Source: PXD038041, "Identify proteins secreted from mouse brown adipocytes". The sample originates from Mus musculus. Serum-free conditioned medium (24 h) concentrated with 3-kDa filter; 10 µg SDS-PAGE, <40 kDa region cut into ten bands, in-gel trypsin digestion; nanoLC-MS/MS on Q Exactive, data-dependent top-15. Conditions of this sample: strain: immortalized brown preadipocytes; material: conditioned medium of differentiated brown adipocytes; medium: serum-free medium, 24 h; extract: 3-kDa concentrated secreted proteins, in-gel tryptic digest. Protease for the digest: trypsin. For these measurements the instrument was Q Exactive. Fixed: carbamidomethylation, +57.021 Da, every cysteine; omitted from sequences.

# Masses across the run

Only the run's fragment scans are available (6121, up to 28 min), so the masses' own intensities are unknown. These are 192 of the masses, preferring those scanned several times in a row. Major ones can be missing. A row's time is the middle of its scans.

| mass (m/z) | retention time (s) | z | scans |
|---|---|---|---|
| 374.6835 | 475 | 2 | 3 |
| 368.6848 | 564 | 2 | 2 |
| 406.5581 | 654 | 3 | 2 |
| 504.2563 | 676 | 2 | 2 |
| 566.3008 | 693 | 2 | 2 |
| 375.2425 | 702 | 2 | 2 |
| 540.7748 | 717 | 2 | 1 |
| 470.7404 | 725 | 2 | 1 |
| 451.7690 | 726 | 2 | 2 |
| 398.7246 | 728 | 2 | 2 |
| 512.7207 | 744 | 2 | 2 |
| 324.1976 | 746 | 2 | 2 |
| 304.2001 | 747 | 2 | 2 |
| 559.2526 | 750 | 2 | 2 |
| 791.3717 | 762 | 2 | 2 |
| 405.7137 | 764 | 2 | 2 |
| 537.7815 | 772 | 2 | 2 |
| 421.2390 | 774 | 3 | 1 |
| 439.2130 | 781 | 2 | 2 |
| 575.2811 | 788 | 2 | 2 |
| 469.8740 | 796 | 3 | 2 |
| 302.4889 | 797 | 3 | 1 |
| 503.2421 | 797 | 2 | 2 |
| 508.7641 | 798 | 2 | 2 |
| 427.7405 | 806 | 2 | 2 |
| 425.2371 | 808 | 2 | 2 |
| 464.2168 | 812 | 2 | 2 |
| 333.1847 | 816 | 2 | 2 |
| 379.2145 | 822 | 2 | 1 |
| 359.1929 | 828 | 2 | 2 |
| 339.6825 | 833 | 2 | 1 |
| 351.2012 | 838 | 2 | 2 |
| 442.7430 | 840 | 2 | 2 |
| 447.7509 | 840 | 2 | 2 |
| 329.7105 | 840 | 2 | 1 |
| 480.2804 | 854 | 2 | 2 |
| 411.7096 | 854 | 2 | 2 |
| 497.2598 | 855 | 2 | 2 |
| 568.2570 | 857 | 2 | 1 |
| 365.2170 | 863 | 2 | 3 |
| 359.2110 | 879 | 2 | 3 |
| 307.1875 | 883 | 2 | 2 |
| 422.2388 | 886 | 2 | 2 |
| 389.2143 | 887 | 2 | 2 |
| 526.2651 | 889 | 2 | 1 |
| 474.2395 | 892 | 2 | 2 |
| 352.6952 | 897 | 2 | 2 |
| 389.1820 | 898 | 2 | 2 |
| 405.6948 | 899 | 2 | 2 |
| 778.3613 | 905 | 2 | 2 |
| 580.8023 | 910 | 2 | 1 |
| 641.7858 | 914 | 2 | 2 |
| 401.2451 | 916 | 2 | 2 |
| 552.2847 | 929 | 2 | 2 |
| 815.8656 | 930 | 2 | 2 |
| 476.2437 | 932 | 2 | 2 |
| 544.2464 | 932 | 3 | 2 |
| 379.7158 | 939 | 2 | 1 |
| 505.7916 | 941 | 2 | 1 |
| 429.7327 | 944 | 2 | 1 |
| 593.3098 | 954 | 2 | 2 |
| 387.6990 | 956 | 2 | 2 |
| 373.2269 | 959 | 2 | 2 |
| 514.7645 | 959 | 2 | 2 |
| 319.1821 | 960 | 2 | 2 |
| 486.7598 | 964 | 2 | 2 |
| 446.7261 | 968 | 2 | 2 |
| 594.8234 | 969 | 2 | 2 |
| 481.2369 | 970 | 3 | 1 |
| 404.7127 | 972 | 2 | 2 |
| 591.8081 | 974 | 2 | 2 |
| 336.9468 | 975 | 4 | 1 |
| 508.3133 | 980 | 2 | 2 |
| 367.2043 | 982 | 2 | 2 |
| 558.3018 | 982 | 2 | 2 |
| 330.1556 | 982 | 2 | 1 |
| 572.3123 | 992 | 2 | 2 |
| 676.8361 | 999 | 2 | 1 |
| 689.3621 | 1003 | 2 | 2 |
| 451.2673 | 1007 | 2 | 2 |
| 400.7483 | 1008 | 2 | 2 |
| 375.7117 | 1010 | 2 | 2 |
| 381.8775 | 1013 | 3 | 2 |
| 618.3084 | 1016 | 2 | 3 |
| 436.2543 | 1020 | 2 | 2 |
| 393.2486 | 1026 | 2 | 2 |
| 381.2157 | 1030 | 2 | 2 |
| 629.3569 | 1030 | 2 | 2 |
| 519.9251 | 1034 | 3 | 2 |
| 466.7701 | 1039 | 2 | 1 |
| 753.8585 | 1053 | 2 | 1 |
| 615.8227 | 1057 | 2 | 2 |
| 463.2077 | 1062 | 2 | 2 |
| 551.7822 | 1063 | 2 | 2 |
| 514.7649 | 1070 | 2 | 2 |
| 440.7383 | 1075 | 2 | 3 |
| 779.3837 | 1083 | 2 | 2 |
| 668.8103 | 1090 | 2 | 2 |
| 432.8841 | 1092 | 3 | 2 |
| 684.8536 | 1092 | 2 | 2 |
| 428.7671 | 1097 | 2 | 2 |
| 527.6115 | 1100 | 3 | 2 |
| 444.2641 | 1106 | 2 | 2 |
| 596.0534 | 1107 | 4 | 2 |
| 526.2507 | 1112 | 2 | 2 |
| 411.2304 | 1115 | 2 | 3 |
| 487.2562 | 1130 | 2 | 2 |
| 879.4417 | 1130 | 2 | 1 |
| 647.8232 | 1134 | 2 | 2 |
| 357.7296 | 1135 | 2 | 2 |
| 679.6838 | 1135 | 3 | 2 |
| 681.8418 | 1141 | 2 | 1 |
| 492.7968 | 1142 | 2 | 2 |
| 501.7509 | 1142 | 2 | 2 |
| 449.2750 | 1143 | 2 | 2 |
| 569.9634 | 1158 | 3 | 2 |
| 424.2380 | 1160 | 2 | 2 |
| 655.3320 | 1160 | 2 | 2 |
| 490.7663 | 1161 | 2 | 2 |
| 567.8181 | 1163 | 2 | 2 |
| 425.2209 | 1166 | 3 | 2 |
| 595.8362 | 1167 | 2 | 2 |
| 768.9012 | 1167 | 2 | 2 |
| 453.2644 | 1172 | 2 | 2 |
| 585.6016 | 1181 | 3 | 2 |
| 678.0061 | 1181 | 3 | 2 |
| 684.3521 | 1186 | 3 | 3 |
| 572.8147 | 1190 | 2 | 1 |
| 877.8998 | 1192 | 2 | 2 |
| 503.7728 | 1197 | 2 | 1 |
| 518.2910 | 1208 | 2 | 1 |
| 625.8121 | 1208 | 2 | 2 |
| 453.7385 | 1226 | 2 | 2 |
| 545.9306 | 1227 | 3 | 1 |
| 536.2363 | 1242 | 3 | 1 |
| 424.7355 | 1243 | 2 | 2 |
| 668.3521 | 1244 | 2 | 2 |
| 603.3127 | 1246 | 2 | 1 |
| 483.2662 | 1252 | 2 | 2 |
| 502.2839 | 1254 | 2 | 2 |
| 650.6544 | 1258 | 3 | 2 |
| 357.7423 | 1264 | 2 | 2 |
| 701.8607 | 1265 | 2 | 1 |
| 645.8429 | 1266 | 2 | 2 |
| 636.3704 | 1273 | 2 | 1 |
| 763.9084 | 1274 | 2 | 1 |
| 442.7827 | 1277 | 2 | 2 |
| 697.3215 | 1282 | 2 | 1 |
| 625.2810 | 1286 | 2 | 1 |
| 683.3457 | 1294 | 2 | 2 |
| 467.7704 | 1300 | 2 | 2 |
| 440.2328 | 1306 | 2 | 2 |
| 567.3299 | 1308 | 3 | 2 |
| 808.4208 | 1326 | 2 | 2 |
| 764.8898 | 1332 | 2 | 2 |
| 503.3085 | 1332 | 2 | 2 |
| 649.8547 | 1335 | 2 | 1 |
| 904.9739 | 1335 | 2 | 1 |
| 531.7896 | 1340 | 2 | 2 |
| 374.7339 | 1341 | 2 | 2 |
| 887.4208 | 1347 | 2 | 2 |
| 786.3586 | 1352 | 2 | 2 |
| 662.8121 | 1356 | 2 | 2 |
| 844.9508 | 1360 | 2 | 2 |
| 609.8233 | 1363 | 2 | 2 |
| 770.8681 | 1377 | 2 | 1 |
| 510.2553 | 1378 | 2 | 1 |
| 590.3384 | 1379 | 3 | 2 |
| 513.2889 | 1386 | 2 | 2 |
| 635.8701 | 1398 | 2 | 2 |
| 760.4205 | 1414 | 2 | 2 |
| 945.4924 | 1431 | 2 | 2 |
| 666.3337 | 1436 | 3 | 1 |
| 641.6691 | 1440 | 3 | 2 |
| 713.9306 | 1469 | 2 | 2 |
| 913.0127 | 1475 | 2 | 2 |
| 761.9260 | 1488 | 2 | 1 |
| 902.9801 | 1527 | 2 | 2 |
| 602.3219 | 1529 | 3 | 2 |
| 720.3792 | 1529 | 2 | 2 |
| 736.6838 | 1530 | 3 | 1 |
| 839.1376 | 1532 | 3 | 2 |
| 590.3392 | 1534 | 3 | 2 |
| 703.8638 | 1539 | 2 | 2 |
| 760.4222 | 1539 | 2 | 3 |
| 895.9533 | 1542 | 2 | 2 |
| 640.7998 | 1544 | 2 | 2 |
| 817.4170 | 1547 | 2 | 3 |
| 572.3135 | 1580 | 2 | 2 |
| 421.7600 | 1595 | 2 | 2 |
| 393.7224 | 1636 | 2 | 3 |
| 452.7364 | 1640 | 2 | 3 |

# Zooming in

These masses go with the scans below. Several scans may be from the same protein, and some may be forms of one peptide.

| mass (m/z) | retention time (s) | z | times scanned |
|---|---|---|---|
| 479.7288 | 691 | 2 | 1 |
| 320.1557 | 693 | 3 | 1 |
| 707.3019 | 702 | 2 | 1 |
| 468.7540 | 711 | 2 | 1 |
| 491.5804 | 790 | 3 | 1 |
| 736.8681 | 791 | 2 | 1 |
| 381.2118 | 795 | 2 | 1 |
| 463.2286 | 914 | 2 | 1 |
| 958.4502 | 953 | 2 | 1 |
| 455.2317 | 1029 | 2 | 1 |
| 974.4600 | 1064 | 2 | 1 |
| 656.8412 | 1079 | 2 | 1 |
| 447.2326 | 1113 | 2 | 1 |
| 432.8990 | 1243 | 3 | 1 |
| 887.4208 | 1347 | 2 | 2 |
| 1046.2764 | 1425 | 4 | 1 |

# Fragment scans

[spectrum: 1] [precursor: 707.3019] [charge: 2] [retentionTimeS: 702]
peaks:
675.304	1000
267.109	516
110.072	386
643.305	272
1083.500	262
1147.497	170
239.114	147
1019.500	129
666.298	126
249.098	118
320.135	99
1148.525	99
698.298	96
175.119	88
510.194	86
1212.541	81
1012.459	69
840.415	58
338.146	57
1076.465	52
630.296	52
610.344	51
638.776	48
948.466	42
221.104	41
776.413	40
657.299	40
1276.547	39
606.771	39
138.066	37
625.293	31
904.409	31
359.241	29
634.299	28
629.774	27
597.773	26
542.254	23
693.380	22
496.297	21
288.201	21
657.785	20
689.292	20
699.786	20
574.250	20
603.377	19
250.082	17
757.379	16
Identified fragments:
mz,ion
175.119,y1
288.201,y2
359.241,y3
496.297,y4
610.344,y6
757.379,y7
904.409,y8
1076.465,y10
1147.497,y11
574.250,y11(2+)
1276.547,y12
638.776,y12(2+)
267.109,b2
338.146,b3
510.194,b5
693.380,y7-64
840.415,y8-64
1012.459,y10-64
1083.500,y11-64
542.254,y11-64(2+)
1212.541,y12-64
606.771,y12-64(2+)
629.774,y12-18(2+)
249.098,b2-18
320.135,b3-18
239.114,a2
675.304,prec-64(2+)
698.298,prec-18(2+)
110.072,imm(H)
Possible identities: {"HEAGDM(+15.99)M(+15.99)GGHAIR": "very strong"}
From: Cathepsin B (Ctsb, P10605)

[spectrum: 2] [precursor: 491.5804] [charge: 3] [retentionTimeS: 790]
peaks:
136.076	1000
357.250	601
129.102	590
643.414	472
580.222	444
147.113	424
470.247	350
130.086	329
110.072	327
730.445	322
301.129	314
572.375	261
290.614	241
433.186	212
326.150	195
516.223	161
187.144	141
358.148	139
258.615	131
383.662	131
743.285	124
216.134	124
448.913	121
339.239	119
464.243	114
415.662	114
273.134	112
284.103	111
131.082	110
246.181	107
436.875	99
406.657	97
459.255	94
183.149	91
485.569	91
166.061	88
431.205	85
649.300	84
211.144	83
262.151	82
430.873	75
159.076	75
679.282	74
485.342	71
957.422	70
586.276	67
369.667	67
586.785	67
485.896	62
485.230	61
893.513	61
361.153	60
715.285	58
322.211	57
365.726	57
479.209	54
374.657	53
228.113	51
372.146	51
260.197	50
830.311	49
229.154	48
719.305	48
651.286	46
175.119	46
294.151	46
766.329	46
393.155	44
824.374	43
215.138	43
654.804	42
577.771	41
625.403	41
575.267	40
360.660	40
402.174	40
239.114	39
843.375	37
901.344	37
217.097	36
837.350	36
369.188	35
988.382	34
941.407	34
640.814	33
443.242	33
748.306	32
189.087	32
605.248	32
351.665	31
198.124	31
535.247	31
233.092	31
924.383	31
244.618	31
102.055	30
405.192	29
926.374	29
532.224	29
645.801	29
Identified fragments:
mz,ion
147.113,y1
260.197,y2
357.250,y3
485.342,y4
572.375,y5
643.414,y6
322.211,y6(2+)
730.445,y7
365.726,y7(2+)
893.513,y8
433.186,b3
217.097,b3(2+)
580.222,b4
290.614,b4(2+)
743.285,b5
372.146,b5(2+)
830.311,b6
415.662,b6(2+)
988.382,b8
129.102,y1-18
130.086,y1-17
339.239,y3-18
625.403,y6-18
369.188,b3-64
516.223,b4-64
679.282,b5-64
406.657,b6-18(2+)
837.350,b7-64
924.383,b8-64
654.804,b11-18(2+)
405.192,a3
715.285,a5
470.247,prec-64(3+)
131.082,internal-SA-28
159.076,internal-SA
183.149,internal-PL-28
198.124,internal-SK-18
211.144,internal-PL
216.134,internal-SK
102.055,imm(E)
136.076,imm(Y)
Possible identities: {"M(+15.99)REM(+15.99)YSASKPLK": "very strong"}
From: Adenosylhomocysteinase (Ahcy, P50247)

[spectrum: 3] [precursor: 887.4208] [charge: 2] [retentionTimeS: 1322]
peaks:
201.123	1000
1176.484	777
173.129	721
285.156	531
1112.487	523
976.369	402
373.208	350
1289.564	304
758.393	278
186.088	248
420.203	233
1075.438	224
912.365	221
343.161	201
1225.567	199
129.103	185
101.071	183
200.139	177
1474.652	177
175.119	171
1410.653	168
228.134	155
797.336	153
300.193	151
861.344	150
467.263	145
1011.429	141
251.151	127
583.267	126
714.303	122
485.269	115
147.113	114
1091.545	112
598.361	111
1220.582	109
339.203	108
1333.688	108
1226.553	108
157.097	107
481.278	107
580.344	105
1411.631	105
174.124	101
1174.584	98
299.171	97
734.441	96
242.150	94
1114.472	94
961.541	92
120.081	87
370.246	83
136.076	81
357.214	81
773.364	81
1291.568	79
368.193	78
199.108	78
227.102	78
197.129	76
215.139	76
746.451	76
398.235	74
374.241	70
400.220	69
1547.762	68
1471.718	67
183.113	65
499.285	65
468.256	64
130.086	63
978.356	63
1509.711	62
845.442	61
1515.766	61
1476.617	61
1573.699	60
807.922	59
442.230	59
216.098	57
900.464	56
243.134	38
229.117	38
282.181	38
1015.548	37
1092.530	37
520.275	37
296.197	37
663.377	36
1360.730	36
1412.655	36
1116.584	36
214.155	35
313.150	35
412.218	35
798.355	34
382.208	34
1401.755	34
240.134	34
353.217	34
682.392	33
Identified fragments:
mz,ion
175.119,y1
420.203,y4
583.267,y5
714.303,y6
861.344,y7
976.369,y8
1075.438,y9
1176.484,y10
1289.564,y11
1474.652,y13
201.123,b2
300.193,b3
357.214,b4
485.269,b5
598.361,b6
912.365,y8-64
1112.487,y10-64
1225.567,y11-64
1410.653,y13-64
1509.711,y14-64
183.113,b2-18
282.181,b3-18
339.203,b4-18
467.263,b5-18
580.344,b6-18
173.129,a2
129.103,internal-VG-28
157.097,internal-VG
186.088,internal-GQ
197.129,internal-IT-18
214.155,internal-QI-28
215.139,internal-IT
242.150,internal-QI
285.156,internal-VGQ
299.171,internal-GQI
400.220,internal-GQIT
101.071,imm(Q)
136.076,imm(Y)
Possible identities: {"TVVGQITVDM(+15.99)MYGGMR": "strong"}
From: Citrate synthase, mitochondrial (Cs, Q9CZU6)

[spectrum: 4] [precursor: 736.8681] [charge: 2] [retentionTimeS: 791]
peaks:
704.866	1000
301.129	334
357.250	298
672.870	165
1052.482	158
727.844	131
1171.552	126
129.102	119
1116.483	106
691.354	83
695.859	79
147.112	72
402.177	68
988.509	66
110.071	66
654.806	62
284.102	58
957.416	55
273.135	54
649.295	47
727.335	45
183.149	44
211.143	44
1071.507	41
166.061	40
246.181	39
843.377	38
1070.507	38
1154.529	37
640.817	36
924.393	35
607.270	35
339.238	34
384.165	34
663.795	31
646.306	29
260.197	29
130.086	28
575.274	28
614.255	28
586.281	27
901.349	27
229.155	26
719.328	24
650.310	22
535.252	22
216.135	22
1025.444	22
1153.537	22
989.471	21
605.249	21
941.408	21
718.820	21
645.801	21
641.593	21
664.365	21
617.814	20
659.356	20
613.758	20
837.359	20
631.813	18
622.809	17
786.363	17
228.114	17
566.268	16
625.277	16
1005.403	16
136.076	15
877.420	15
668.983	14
Same neutral mass as scan 2, in a different charge state and at about the same time. Shared peaks include scan 2's y1, y2 and y3.
Identified fragments:
mz,ion
147.112,y1
260.197,y2
357.250,y3
901.349,b7
1116.483,b9
607.270,b10(2+)
129.102,y1-18
130.086,y1-17
339.238,y3-18
837.359,b7-64
924.393,b8-64
1052.482,b9-64
654.806,b11-18(2+)
704.866,prec-64(2+)
136.076,imm(Y)
Possible identities: {"M(+15.99)REM(+15.99)YSASKPLK": "strong"}
From: Adenosylhomocysteinase (Ahcy, P50247)

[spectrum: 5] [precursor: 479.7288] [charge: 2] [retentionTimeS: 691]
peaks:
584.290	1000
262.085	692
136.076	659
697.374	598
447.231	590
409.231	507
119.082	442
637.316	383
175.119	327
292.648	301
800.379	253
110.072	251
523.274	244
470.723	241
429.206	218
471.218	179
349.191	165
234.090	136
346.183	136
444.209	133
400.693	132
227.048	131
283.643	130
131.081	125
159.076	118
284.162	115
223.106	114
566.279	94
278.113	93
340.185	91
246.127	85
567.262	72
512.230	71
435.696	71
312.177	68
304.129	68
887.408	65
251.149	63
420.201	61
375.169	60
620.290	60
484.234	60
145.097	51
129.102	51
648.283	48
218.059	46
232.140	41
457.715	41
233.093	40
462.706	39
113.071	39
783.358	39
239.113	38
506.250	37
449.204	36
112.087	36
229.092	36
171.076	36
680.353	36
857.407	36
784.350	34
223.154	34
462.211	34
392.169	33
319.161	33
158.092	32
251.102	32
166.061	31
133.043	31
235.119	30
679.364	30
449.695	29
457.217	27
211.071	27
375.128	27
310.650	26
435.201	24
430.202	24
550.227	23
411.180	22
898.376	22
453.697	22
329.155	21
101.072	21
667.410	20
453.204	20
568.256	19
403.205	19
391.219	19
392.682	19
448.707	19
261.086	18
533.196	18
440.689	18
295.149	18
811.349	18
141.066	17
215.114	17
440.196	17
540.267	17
Identified fragments:
mz,ion
175.119,y1
232.140,y2
346.183,y3
447.231,y4
584.290,y5
292.648,y5(2+)
697.374,y6
349.191,y6(2+)
857.407,y7
429.206,y7(2+)
262.085,b2
375.169,b3
512.230,b4
158.092,y1-17
215.114,y2-17
329.155,y3-17
430.202,y4-17
566.279,y5-18
567.262,y5-17
283.643,y5-18(2+)
679.364,y6-18
680.353,y6-17
340.185,y6-18(2+)
420.201,y7-18(2+)
234.090,a2
484.234,a4
470.723,prec-18(2+)
471.218,prec-17(2+)
223.154,internal-IH-28
239.113,internal-HT
251.149,internal-IH
411.180,internal-CIH
110.072,imm(H)
112.087,imm(R-17)
133.043,imm(C(cam))
Possible identities: {"TCIHTNGR": "very strong"}
From: Cathepsin B (Ctsb, P10605)

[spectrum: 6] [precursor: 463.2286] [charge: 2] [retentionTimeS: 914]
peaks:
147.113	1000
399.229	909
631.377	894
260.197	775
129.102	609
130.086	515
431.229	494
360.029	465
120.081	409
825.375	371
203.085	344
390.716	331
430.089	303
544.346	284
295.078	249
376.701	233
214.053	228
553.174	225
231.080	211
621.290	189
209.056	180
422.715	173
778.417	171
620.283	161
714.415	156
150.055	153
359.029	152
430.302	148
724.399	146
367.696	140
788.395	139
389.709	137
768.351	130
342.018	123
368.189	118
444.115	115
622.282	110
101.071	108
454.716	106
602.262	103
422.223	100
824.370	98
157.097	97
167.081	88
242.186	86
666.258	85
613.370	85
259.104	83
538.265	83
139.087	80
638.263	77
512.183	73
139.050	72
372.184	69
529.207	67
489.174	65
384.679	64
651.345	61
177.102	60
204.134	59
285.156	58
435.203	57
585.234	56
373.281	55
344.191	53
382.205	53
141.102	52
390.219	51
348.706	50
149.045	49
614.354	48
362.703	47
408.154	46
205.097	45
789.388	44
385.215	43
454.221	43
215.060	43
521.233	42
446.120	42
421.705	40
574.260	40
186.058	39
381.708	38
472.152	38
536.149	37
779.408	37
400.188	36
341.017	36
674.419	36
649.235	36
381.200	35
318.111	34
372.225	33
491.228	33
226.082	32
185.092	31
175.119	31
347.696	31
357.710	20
Identified fragments:
mz,ion
147.113,y1
260.197,y2
373.281,y3
430.302,y4
544.346,y5
631.377,y6
778.417,y7
389.709,y7(2+)
295.078,b2
553.174,b5
666.258,b6
129.102,y1-18
130.086,y1-17
242.186,y2-18
613.370,y6-18
614.354,y6-17
714.415,y7-64
357.710,y7-64(2+)
381.200,y7-17(2+)
231.080,b2-64
318.111,b3-64
489.174,b5-64
536.149,b5-17
602.262,b6-64
649.235,b6-17
638.263,a6
431.229,prec-64(2+)
454.221,prec-18(2+)
454.716,prec-17(2+)
259.104,internal-SNG
285.156,internal-NGI
Possible identities: {"M(+15.99)M(+15.99)SNGILK": "very strong"}
From: Adenosylhomocysteinase (Ahcy, P50247)

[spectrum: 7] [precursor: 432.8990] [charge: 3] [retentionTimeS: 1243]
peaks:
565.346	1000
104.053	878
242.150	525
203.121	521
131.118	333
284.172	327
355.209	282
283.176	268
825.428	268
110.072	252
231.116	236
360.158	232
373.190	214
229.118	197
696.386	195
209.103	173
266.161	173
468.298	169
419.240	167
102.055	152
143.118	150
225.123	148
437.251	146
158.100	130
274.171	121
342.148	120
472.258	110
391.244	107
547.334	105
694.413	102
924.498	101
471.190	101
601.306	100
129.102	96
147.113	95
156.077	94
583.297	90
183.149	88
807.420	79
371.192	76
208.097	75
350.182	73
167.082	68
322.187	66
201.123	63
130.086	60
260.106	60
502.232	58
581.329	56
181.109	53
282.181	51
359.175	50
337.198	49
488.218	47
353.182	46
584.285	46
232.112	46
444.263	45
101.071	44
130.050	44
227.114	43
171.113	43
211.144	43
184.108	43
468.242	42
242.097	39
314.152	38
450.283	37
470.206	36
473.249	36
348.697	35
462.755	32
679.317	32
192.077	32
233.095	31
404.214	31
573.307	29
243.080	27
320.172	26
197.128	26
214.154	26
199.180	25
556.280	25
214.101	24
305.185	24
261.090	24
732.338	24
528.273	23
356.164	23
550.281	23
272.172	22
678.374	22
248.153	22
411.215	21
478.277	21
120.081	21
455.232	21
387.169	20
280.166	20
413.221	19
Identified fragments:
mz,ion
147.113,y1
284.172,y2
355.209,y3
468.298,y4
565.346,y5
283.176,y5(2+)
696.386,y6
348.697,y6(2+)
825.428,y7
413.221,y7(2+)
924.498,y8
462.755,y8(2+)
528.273,y9(2+)
242.150,b2
373.190,b3
472.258,b4
601.306,b5
732.338,b6
129.102,y1-18
130.086,y1-17
266.161,y2-18
337.198,y3-18
450.283,y4-18
807.420,y7-18
404.214,y7-18(2+)
225.123,b2-17
356.164,b3-17
455.232,b4-17
583.297,b5-18
214.154,a2
444.263,a4
573.307,a5
181.109,internal-AH-28
183.149,internal-PL-28
201.123,internal-VE-28
203.121,internal-MV-28
209.103,internal-AH
211.144,internal-PL
229.118,internal-VE
231.116,internal-MV
232.112,internal-QM-28
233.095,internal-EM-28
243.080,internal-EM-18
260.106,internal-QM
261.090,internal-EM
282.181,internal-PLA
322.187,internal-LAH
342.148,internal-MVE-18
359.175,internal-QMV
360.158,internal-MVE
419.240,internal-PLAH
488.218,internal-QMVE
101.071,imm(Q)
102.055,imm(E)
104.053,imm(M)
110.072,imm(H)
Possible identities: {"LQMVEMPLAHK": "very strong"}
From: Serpin H1 (Serpinh1, P19324)

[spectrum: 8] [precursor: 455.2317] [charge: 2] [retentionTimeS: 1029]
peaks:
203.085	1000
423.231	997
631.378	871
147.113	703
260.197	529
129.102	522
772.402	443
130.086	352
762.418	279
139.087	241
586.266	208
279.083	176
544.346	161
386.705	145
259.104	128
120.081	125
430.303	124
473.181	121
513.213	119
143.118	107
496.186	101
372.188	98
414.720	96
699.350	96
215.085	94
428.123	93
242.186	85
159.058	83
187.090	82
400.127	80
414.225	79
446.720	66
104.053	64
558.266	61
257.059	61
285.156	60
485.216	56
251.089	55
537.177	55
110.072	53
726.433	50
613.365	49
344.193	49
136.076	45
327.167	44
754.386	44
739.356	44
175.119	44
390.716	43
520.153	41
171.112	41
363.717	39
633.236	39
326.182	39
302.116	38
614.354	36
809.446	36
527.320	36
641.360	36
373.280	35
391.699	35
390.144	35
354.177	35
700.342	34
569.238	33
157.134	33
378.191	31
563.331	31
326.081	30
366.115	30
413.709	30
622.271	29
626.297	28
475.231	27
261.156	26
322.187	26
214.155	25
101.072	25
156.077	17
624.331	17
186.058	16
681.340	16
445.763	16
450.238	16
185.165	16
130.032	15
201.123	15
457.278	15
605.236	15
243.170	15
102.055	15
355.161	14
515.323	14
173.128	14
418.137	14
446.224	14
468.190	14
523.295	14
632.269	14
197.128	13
Relative to scan 6, this peptide measures about 15.99 Da lighter. The peaks in common include scan 6's y1, y2, y3, y4, y5 and y6. Moved by the same mass: scan 6's b2 to 279.083, b5 to 537.177, y7 to 762.418.
Identified fragments:
mz,ion
147.113,y1
260.197,y2
373.280,y3
430.303,y4
544.346,y5
631.378,y6
762.418,y7
279.083,b2
366.115,b3
537.177,b5
129.102,y1-18
130.086,y1-17
242.186,y2-18
243.170,y2-17
527.320,y5-17
613.365,y6-18
614.354,y6-17
215.085,b2-64
302.116,b3-64
473.181,b5-64
520.153,b5-17
586.266,b6-64
633.236,b6-17
699.350,b7-64
251.089,a2
423.231,prec-64(2+)
446.224,prec-18(2+)
446.720,prec-17(2+)
259.104,internal-SNG
285.156,internal-NGI
372.188,internal-SNGI
390.144,internal-MSNG
104.053,imm(M)
Possible identities: {"M(+15.99)MSNGILK": "very strong"}
From: Adenosylhomocysteinase (Ahcy, P50247)

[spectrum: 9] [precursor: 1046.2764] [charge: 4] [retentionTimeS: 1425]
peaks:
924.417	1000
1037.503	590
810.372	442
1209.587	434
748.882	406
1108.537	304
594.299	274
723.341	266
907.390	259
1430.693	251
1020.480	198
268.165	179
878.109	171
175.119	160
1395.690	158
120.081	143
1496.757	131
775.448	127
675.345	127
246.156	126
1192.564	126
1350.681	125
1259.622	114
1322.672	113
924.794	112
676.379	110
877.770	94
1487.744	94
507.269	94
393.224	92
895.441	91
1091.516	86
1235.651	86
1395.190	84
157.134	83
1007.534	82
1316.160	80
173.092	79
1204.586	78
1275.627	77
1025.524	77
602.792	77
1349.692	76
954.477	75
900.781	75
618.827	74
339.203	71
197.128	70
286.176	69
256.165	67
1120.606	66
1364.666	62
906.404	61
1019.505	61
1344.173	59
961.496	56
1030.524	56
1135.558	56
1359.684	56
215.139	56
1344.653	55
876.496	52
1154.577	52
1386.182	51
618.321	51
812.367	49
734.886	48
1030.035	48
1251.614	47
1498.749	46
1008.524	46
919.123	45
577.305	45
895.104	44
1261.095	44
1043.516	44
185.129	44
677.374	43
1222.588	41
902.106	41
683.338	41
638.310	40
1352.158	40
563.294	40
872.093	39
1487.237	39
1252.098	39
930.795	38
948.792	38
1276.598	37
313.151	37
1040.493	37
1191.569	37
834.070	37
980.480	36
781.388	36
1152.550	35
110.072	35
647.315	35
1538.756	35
Identified fragments:
mz,ion
175.119,y1
246.156,y2
393.224,y3
507.269,y4
594.299,y5
723.341,y6
810.372,y7
924.417,y8
1037.503,y9
1108.537,y10
1209.587,y11
1322.672,y12
256.165,b3
577.305,b6
676.379,b7
775.448,b8
876.496,b9
1007.534,b10
1120.606,b11
1235.651,b12
618.321,b12(2+)
1349.692,b13
675.345,b13(2+)
1496.757,b14
748.882,b14(2+)
961.496,b18(2+)
1030.035,b19(2+)
1259.622,b23(2+)
1316.160,b24(2+)
877.770,b24(3+)
1359.684,b25(2+)
1395.190,b26(2+)
1430.693,b27(2+)
1487.237,b28(2+)
1025.524,b29(3+)
906.404,y8-18
907.390,y8-17
1019.505,y9-18
1020.480,y9-17
1091.516,y10-17
1191.569,y11-18
1192.564,y11-17
1350.681,b25-18(2+)
1386.182,b26-18(2+)
157.134,internal-AL-28
173.092,internal-TA
185.129,internal-AL
197.128,internal-IT-18
215.139,internal-IT
268.165,internal-AIT-18
286.176,internal-AIT
313.151,internal-PTN
563.294,internal-PTNLH
110.072,imm(H)
120.081,imm(F)
618.827,b12(2+)+i
878.109,b24(3+)+i
1395.690,b26(2+)+i
1487.744,b28(2+)+i
Possible identities: {"AALPSHVVTMLDNFPTNLHPM(+15.99)SQLSAAITALNSESNFAR": "very strong"}
From: Citrate synthase, mitochondrial (Cs, Q9CZU6)

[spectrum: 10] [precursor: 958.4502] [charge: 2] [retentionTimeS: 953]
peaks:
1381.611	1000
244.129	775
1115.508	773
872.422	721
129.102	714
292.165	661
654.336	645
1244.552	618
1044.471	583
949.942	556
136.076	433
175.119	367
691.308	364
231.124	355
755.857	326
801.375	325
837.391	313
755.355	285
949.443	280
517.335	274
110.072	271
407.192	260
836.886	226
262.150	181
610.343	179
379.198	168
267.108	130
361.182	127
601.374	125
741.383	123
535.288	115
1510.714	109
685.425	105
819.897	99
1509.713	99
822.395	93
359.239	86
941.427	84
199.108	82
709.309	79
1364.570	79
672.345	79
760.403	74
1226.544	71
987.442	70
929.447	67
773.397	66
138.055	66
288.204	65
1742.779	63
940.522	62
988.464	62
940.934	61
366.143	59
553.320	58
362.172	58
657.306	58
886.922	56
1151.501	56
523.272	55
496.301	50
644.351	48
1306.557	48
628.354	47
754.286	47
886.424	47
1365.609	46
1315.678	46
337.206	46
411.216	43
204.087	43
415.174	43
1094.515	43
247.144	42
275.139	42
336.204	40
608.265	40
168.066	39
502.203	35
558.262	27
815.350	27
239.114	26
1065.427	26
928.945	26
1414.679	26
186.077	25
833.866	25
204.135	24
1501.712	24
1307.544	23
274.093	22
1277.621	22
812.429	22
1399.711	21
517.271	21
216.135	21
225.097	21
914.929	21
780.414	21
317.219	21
Against scan 1, this peptide measures about 502.30 Da heavier. Recurring here: scan 1's y1, y2, y3, y4 and y6.
Identified fragments:
mz,ion
175.119,y1
288.204,y2
359.239,y3
496.301,y4
553.320,y5
610.343,y6
741.383,y7
987.442,y9
1115.508,y11
558.262,y11(2+)
1244.552,y12
1381.611,y13
691.308,y13(2+)
1509.713,y14
755.355,y14(2+)
836.886,y15(2+)
886.424,y16(2+)
914.929,y17(2+)
244.129,b3
407.192,b4
535.288,b5
672.345,b6
872.422,b8
929.447,b9
1044.471,b10
1306.557,b12
1226.544,y12-18
1364.570,y13-17
517.271,b5-18
654.336,b6-18
216.135,a3
379.198,a4
644.351,a6
949.443,prec-18(2+)
949.942,prec-17(2+)
239.114,internal-HE-28
267.108,internal-HE
292.165,internal-YK
110.072,imm(H)
136.076,imm(Y)
755.857,y14(2+)+i
837.391,y15(2+)+i
886.922,y16(2+)+i
1510.714,y14+i
Possible identities: {"SGVYKHEAGDMMGGHAIR": "very strong"}
From: Cathepsin B (Ctsb, P10605)

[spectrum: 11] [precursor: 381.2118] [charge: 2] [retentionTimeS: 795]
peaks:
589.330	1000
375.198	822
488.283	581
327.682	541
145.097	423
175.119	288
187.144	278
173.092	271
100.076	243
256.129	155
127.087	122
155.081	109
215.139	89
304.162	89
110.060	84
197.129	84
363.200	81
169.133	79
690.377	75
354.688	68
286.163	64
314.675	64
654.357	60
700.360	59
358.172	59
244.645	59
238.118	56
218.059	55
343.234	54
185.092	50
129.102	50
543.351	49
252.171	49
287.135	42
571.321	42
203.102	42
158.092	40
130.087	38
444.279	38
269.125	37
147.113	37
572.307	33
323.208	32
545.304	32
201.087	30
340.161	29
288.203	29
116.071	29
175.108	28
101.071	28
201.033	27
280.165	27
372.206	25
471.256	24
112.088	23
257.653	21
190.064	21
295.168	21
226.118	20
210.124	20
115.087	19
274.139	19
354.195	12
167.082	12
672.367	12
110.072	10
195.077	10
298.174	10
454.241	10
Identified fragments:
mz,ion
175.119,y1
304.162,y2
375.198,y3
488.283,y4
244.645,y4(2+)
589.330,y5
295.168,y5(2+)
690.377,y6
173.092,b2
274.139,b3
158.092,y1-17
287.135,y2-17
358.172,y3-17
471.256,y4-17
571.321,y5-18
572.307,y5-17
286.163,y5-18(2+)
672.367,y6-18
155.081,b2-18
256.129,b3-18
145.097,a2
372.206,prec-18(2+)
175.108,internal-TT-28
185.092,internal-TT-18
187.144,internal-TL-28
197.129,internal-TL-18
201.087,internal-AE
203.102,internal-TT
215.139,internal-TL
112.088,imm(R-17)
Possible identities: {"ATTLAER": "very strong"}
From: Serpin H1 (Serpinh1, P19324)

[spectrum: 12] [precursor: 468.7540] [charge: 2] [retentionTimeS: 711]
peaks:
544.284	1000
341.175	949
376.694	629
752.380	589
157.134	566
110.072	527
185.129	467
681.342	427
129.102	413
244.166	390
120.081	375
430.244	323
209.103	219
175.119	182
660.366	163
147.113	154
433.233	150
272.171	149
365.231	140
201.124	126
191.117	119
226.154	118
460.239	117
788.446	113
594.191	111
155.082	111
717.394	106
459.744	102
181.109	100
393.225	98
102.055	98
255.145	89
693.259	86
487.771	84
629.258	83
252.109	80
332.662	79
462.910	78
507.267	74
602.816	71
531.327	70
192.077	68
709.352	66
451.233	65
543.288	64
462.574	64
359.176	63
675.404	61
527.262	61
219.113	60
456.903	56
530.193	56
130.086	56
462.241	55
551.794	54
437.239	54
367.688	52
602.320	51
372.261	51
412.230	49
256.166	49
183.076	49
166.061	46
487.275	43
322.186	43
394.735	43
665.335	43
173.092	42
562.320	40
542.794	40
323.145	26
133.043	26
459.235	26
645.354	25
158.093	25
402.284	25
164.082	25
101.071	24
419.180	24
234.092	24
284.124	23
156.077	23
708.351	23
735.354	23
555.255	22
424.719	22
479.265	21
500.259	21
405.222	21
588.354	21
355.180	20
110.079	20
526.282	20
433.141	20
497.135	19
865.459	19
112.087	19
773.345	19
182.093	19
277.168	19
Identified fragments:
mz,ion
175.119,y1
272.171,y2
430.244,y4
544.284,y5
681.342,y6
341.175,y6(2+)
752.380,y7
376.694,y7(2+)
865.459,y8
433.233,y8(2+)
185.129,b2
256.166,b3
393.225,b4
507.267,b5
665.335,b7
158.093,y1-17
255.145,y2-17
412.230,y4-18
527.262,y5-17
332.662,y6-17(2+)
735.354,y7-17
367.688,y7-18(2+)
424.719,y8-17(2+)
157.134,a2
365.231,a4
460.239,prec-17(2+)
181.109,internal-AH-28
209.103,internal-AH
252.109,internal-HN
322.186,internal-LAH
323.145,internal-AHN
110.072,imm(H)
112.087,imm(R-17)
Possible identities: {"ALAHNGTPR": "very strong"}
From: Ras-related GTP-binding protein C (Rragc, Q99K70)

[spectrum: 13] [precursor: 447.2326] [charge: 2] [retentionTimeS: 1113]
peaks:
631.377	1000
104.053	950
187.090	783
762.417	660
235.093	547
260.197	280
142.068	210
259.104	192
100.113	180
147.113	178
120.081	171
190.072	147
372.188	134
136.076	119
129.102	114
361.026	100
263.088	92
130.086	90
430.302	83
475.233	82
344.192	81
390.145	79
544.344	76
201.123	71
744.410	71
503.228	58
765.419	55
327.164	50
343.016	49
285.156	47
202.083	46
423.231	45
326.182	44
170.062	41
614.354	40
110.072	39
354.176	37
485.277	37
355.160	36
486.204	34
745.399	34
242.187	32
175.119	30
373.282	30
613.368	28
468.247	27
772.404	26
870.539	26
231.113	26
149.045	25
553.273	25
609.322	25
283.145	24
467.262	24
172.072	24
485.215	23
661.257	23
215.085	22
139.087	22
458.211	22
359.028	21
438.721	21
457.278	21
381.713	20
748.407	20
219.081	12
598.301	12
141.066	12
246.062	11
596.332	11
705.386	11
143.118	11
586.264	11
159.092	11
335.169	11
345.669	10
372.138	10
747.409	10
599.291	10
Compared with scan 8, the neutral mass is about 16.00 Da lighter. The peaks in common include scan 8's y1, y2, y3, y4, y5, y6 and y7. Shifted by that mass: that scan's b2 to 263.088.
Identified fragments:
mz,ion
147.113,y1
260.197,y2
373.282,y3
430.302,y4
544.344,y5
631.377,y6
762.417,y7
381.713,y7(2+)
263.088,b2
129.102,y1-18
130.086,y1-17
242.187,y2-18
613.368,y6-18
614.354,y6-17
744.410,y7-18
235.093,a2
438.721,prec-17(2+)
172.072,internal-NG
202.083,internal-SN
219.081,internal-MS
259.104,internal-SNG
285.156,internal-NGI
372.188,internal-SNGI
390.145,internal-MSNG
104.053,imm(M)
Possible identities: {"MMSNGILK": "very strong"}
From: Adenosylhomocysteinase (Ahcy, P50247)

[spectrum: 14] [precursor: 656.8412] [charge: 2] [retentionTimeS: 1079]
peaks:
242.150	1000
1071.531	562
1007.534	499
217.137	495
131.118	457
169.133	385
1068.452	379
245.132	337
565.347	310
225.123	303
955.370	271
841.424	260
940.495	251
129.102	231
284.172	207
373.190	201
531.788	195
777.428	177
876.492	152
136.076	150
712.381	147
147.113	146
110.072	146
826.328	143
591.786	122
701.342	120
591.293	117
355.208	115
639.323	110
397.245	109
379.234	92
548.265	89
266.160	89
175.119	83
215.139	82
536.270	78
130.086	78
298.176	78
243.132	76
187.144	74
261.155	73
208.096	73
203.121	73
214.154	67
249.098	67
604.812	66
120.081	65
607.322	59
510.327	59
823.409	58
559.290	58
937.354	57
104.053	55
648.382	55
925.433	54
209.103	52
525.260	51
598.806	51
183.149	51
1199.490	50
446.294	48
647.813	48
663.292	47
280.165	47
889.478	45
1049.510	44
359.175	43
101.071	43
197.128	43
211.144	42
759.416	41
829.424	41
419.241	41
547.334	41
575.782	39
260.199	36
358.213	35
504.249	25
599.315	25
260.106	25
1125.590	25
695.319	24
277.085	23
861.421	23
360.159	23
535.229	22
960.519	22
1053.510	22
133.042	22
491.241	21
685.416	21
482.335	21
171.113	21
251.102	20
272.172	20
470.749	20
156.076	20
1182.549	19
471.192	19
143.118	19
Relative to scan 7, this peptide measures about 15.99 Da heavier. The peaks in common include scan 7's b2, b3, y1, y2, y3 and y5. Shifted by that mass, divided by the ion's charge: scan 7's y6 to 712.381, y7 to 841.424, y8 to 940.495, y8(2+) to 470.749, y9(2+) to 536.270.
Identified fragments:
mz,ion
147.113,y1
284.172,y2
355.208,y3
565.347,y5
712.381,y6
841.424,y7
940.495,y8
470.749,y8(2+)
1071.531,y9
536.270,y9(2+)
242.150,b2
373.190,b3
129.102,y1-18
130.086,y1-17
266.160,y2-18
648.382,y6-64
777.428,y7-64
823.409,y7-18
876.492,y8-64
1007.534,y9-64
591.293,y10-18(2+)
591.786,y10-17(2+)
225.123,b2-17
214.154,a2
359.175,internal-QMV
360.159,internal-MVE
419.241,internal-PLAH
101.071,imm(Q)
104.053,imm(M)
110.072,imm(H)
Possible identities: {"LQMVEM(+15.99)PLAHK": "very strong"}
From: Serpin H1 (Serpinh1, P19324)

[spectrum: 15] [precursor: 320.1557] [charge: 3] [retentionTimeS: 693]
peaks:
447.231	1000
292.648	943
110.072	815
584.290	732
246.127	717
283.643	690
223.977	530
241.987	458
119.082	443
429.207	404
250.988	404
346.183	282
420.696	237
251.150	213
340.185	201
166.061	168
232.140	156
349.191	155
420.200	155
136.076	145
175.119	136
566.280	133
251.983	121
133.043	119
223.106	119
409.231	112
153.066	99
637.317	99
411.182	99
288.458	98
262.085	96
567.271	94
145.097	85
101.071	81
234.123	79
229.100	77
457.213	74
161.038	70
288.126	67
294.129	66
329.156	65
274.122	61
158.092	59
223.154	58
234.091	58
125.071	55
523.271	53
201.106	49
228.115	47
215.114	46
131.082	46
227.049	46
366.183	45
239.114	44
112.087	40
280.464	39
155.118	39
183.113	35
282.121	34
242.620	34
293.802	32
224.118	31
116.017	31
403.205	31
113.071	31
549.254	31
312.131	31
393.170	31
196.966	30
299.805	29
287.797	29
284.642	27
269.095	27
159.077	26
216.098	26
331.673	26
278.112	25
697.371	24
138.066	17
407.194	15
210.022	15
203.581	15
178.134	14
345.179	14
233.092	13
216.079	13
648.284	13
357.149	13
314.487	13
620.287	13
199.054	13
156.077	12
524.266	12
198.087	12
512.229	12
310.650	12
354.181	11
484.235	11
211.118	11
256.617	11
The same neutral mass as scan 5, at another charge and at about the same time. Shared peaks include that scan's y2, y3, y4, y5, y5(2+), y6, y6(2+) and y7(2+).
Identified fragments:
mz,ion
175.119,y1
232.140,y2
346.183,y3
447.231,y4
224.118,y4(2+)
584.290,y5
292.648,y5(2+)
697.371,y6
349.191,y6(2+)
429.207,y7(2+)
262.085,b2
512.229,b4
256.617,b4(2+)
158.092,y1-17
215.114,y2-17
329.156,y3-17
566.280,y5-18
283.643,y5-18(2+)
340.185,y6-18(2+)
420.200,y7-18(2+)
420.696,y7-17(2+)
234.091,a2
484.235,a4
198.087,internal-TN-18
211.118,internal-HT-28
216.098,internal-TN
223.154,internal-IH-28
239.114,internal-HT
246.127,internal-CI-28
251.150,internal-IH
274.122,internal-CI
411.182,internal-CIH
110.072,imm(H)
112.087,imm(R-17)
133.043,imm(C(cam))
Possible identities: {"TCIHTNGR": "very strong"}
From: Cathepsin B (Ctsb, P10605)

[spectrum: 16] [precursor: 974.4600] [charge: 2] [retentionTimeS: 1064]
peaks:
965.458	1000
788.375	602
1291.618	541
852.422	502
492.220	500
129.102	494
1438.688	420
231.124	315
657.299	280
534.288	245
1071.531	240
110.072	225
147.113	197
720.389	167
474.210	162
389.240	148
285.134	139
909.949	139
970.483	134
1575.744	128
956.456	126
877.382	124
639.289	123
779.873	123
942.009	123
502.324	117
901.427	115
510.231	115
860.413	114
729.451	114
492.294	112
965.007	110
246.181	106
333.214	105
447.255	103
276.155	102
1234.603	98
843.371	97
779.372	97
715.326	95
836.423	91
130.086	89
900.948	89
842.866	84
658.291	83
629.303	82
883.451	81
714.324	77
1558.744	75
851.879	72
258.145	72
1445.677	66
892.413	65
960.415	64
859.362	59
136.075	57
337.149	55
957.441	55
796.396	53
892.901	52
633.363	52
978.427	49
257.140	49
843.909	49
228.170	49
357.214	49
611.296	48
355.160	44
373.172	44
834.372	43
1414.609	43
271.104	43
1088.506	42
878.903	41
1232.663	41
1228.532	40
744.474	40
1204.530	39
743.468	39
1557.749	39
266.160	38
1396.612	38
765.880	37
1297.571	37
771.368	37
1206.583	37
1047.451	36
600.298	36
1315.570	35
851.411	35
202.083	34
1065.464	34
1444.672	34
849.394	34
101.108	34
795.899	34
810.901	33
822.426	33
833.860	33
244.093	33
Identified fragments:
mz,ion
147.113,y1
246.181,y2
333.214,y3
447.255,y4
534.288,y5
633.363,y6
720.389,y7
883.451,y8
970.483,y9
1071.531,y10
1234.603,y11
1291.618,y12
1438.688,y13
1575.744,y14
788.375,y14(2+)
852.422,y15(2+)
373.172,b3
510.231,b4
657.299,b5
714.324,b6
877.382,b7
978.427,b8
1065.464,b9
1228.532,b10
1315.570,b11
129.102,y1-18
130.086,y1-17
228.170,y2-18
779.372,y14-18(2+)
843.909,y15-17(2+)
901.427,y16-17(2+)
355.160,b3-18
492.220,b4-18
639.289,b5-18
960.415,b8-18
1047.451,b9-18
1396.612,b12-18
842.866,b15-18(2+)
629.303,a5
849.394,a7
965.458,prec-18(2+)
202.083,internal-SN
257.140,internal-HF-28
266.160,internal-KH
285.134,internal-HF
101.108,imm(K)
110.072,imm(H)
136.075,imm(Y)
779.873,y14-18(2+)+i
843.371,b15-18(2+)+i
Possible identities: {"EDKHFGYTSYSVSNSVK": "very strong"}
From: Cathepsin B (Ctsb, P10605)

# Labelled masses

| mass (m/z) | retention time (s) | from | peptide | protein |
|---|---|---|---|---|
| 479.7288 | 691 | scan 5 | TCIHTNGR | Ctsb |
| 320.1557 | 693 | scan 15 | TCIHTNGR | Ctsb |
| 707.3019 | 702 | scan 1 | HEAGDM(+15.99)M(+15.99)GGHAIR | Ctsb |
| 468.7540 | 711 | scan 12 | ALAHNGTPR | Rragc |
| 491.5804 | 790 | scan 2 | M(+15.99)REM(+15.99)YSASKPLK | Ahcy |
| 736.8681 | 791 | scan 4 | M(+15.99)REM(+15.99)YSASKPLK | Ahcy |
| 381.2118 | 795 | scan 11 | ATTLAER | Serpinh1 |
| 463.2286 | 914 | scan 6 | M(+15.99)M(+15.99)SNGILK | Ahcy |
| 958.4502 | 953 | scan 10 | SGVYKHEAGDMMGGHAIR | Ctsb |
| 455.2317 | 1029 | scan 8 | M(+15.99)MSNGILK | Ahcy |
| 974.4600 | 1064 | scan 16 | EDKHFGYTSYSVSNSVK | Ctsb |
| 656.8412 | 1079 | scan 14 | LQMVEM(+15.99)PLAHK | Serpinh1 |
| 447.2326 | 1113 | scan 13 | MMSNGILK | Ahcy |
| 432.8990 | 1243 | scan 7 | LQMVEMPLAHK | Serpinh1 |
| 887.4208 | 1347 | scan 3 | TVVGQITVDM(+15.99)MYGGMR | Cs |
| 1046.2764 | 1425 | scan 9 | AALPSHVVTMLDNFPTNLHPM(+15.99)SQLSAAITALNSESNFAR | Cs |

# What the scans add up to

- Scans 1, 5, 10, 15 and 16: 4 peptides of Cathepsin B (Ctsb, P10605). These scans cover residues 121-128, 221-237 and 264-281 of its 339 residues.
- Scans 2, 4, 6, 8 and 13: 2 peptides of Adenosylhomocysteinase (Ahcy, P50247). These scans cover residues 35-46 and 167-174 of its 432 residues.
- Scans 3 and 9: 2 peptides of Citrate synthase, mitochondrial (Cs, Q9CZU6). These scans cover residues 58-73 and 145-183 of its 464 residues.
- Scans 7, 11 and 14: 2 peptides of Serpin H1 (Serpinh1, P19324). These scans cover residues 39-45 and 252-262 of its 417 residues.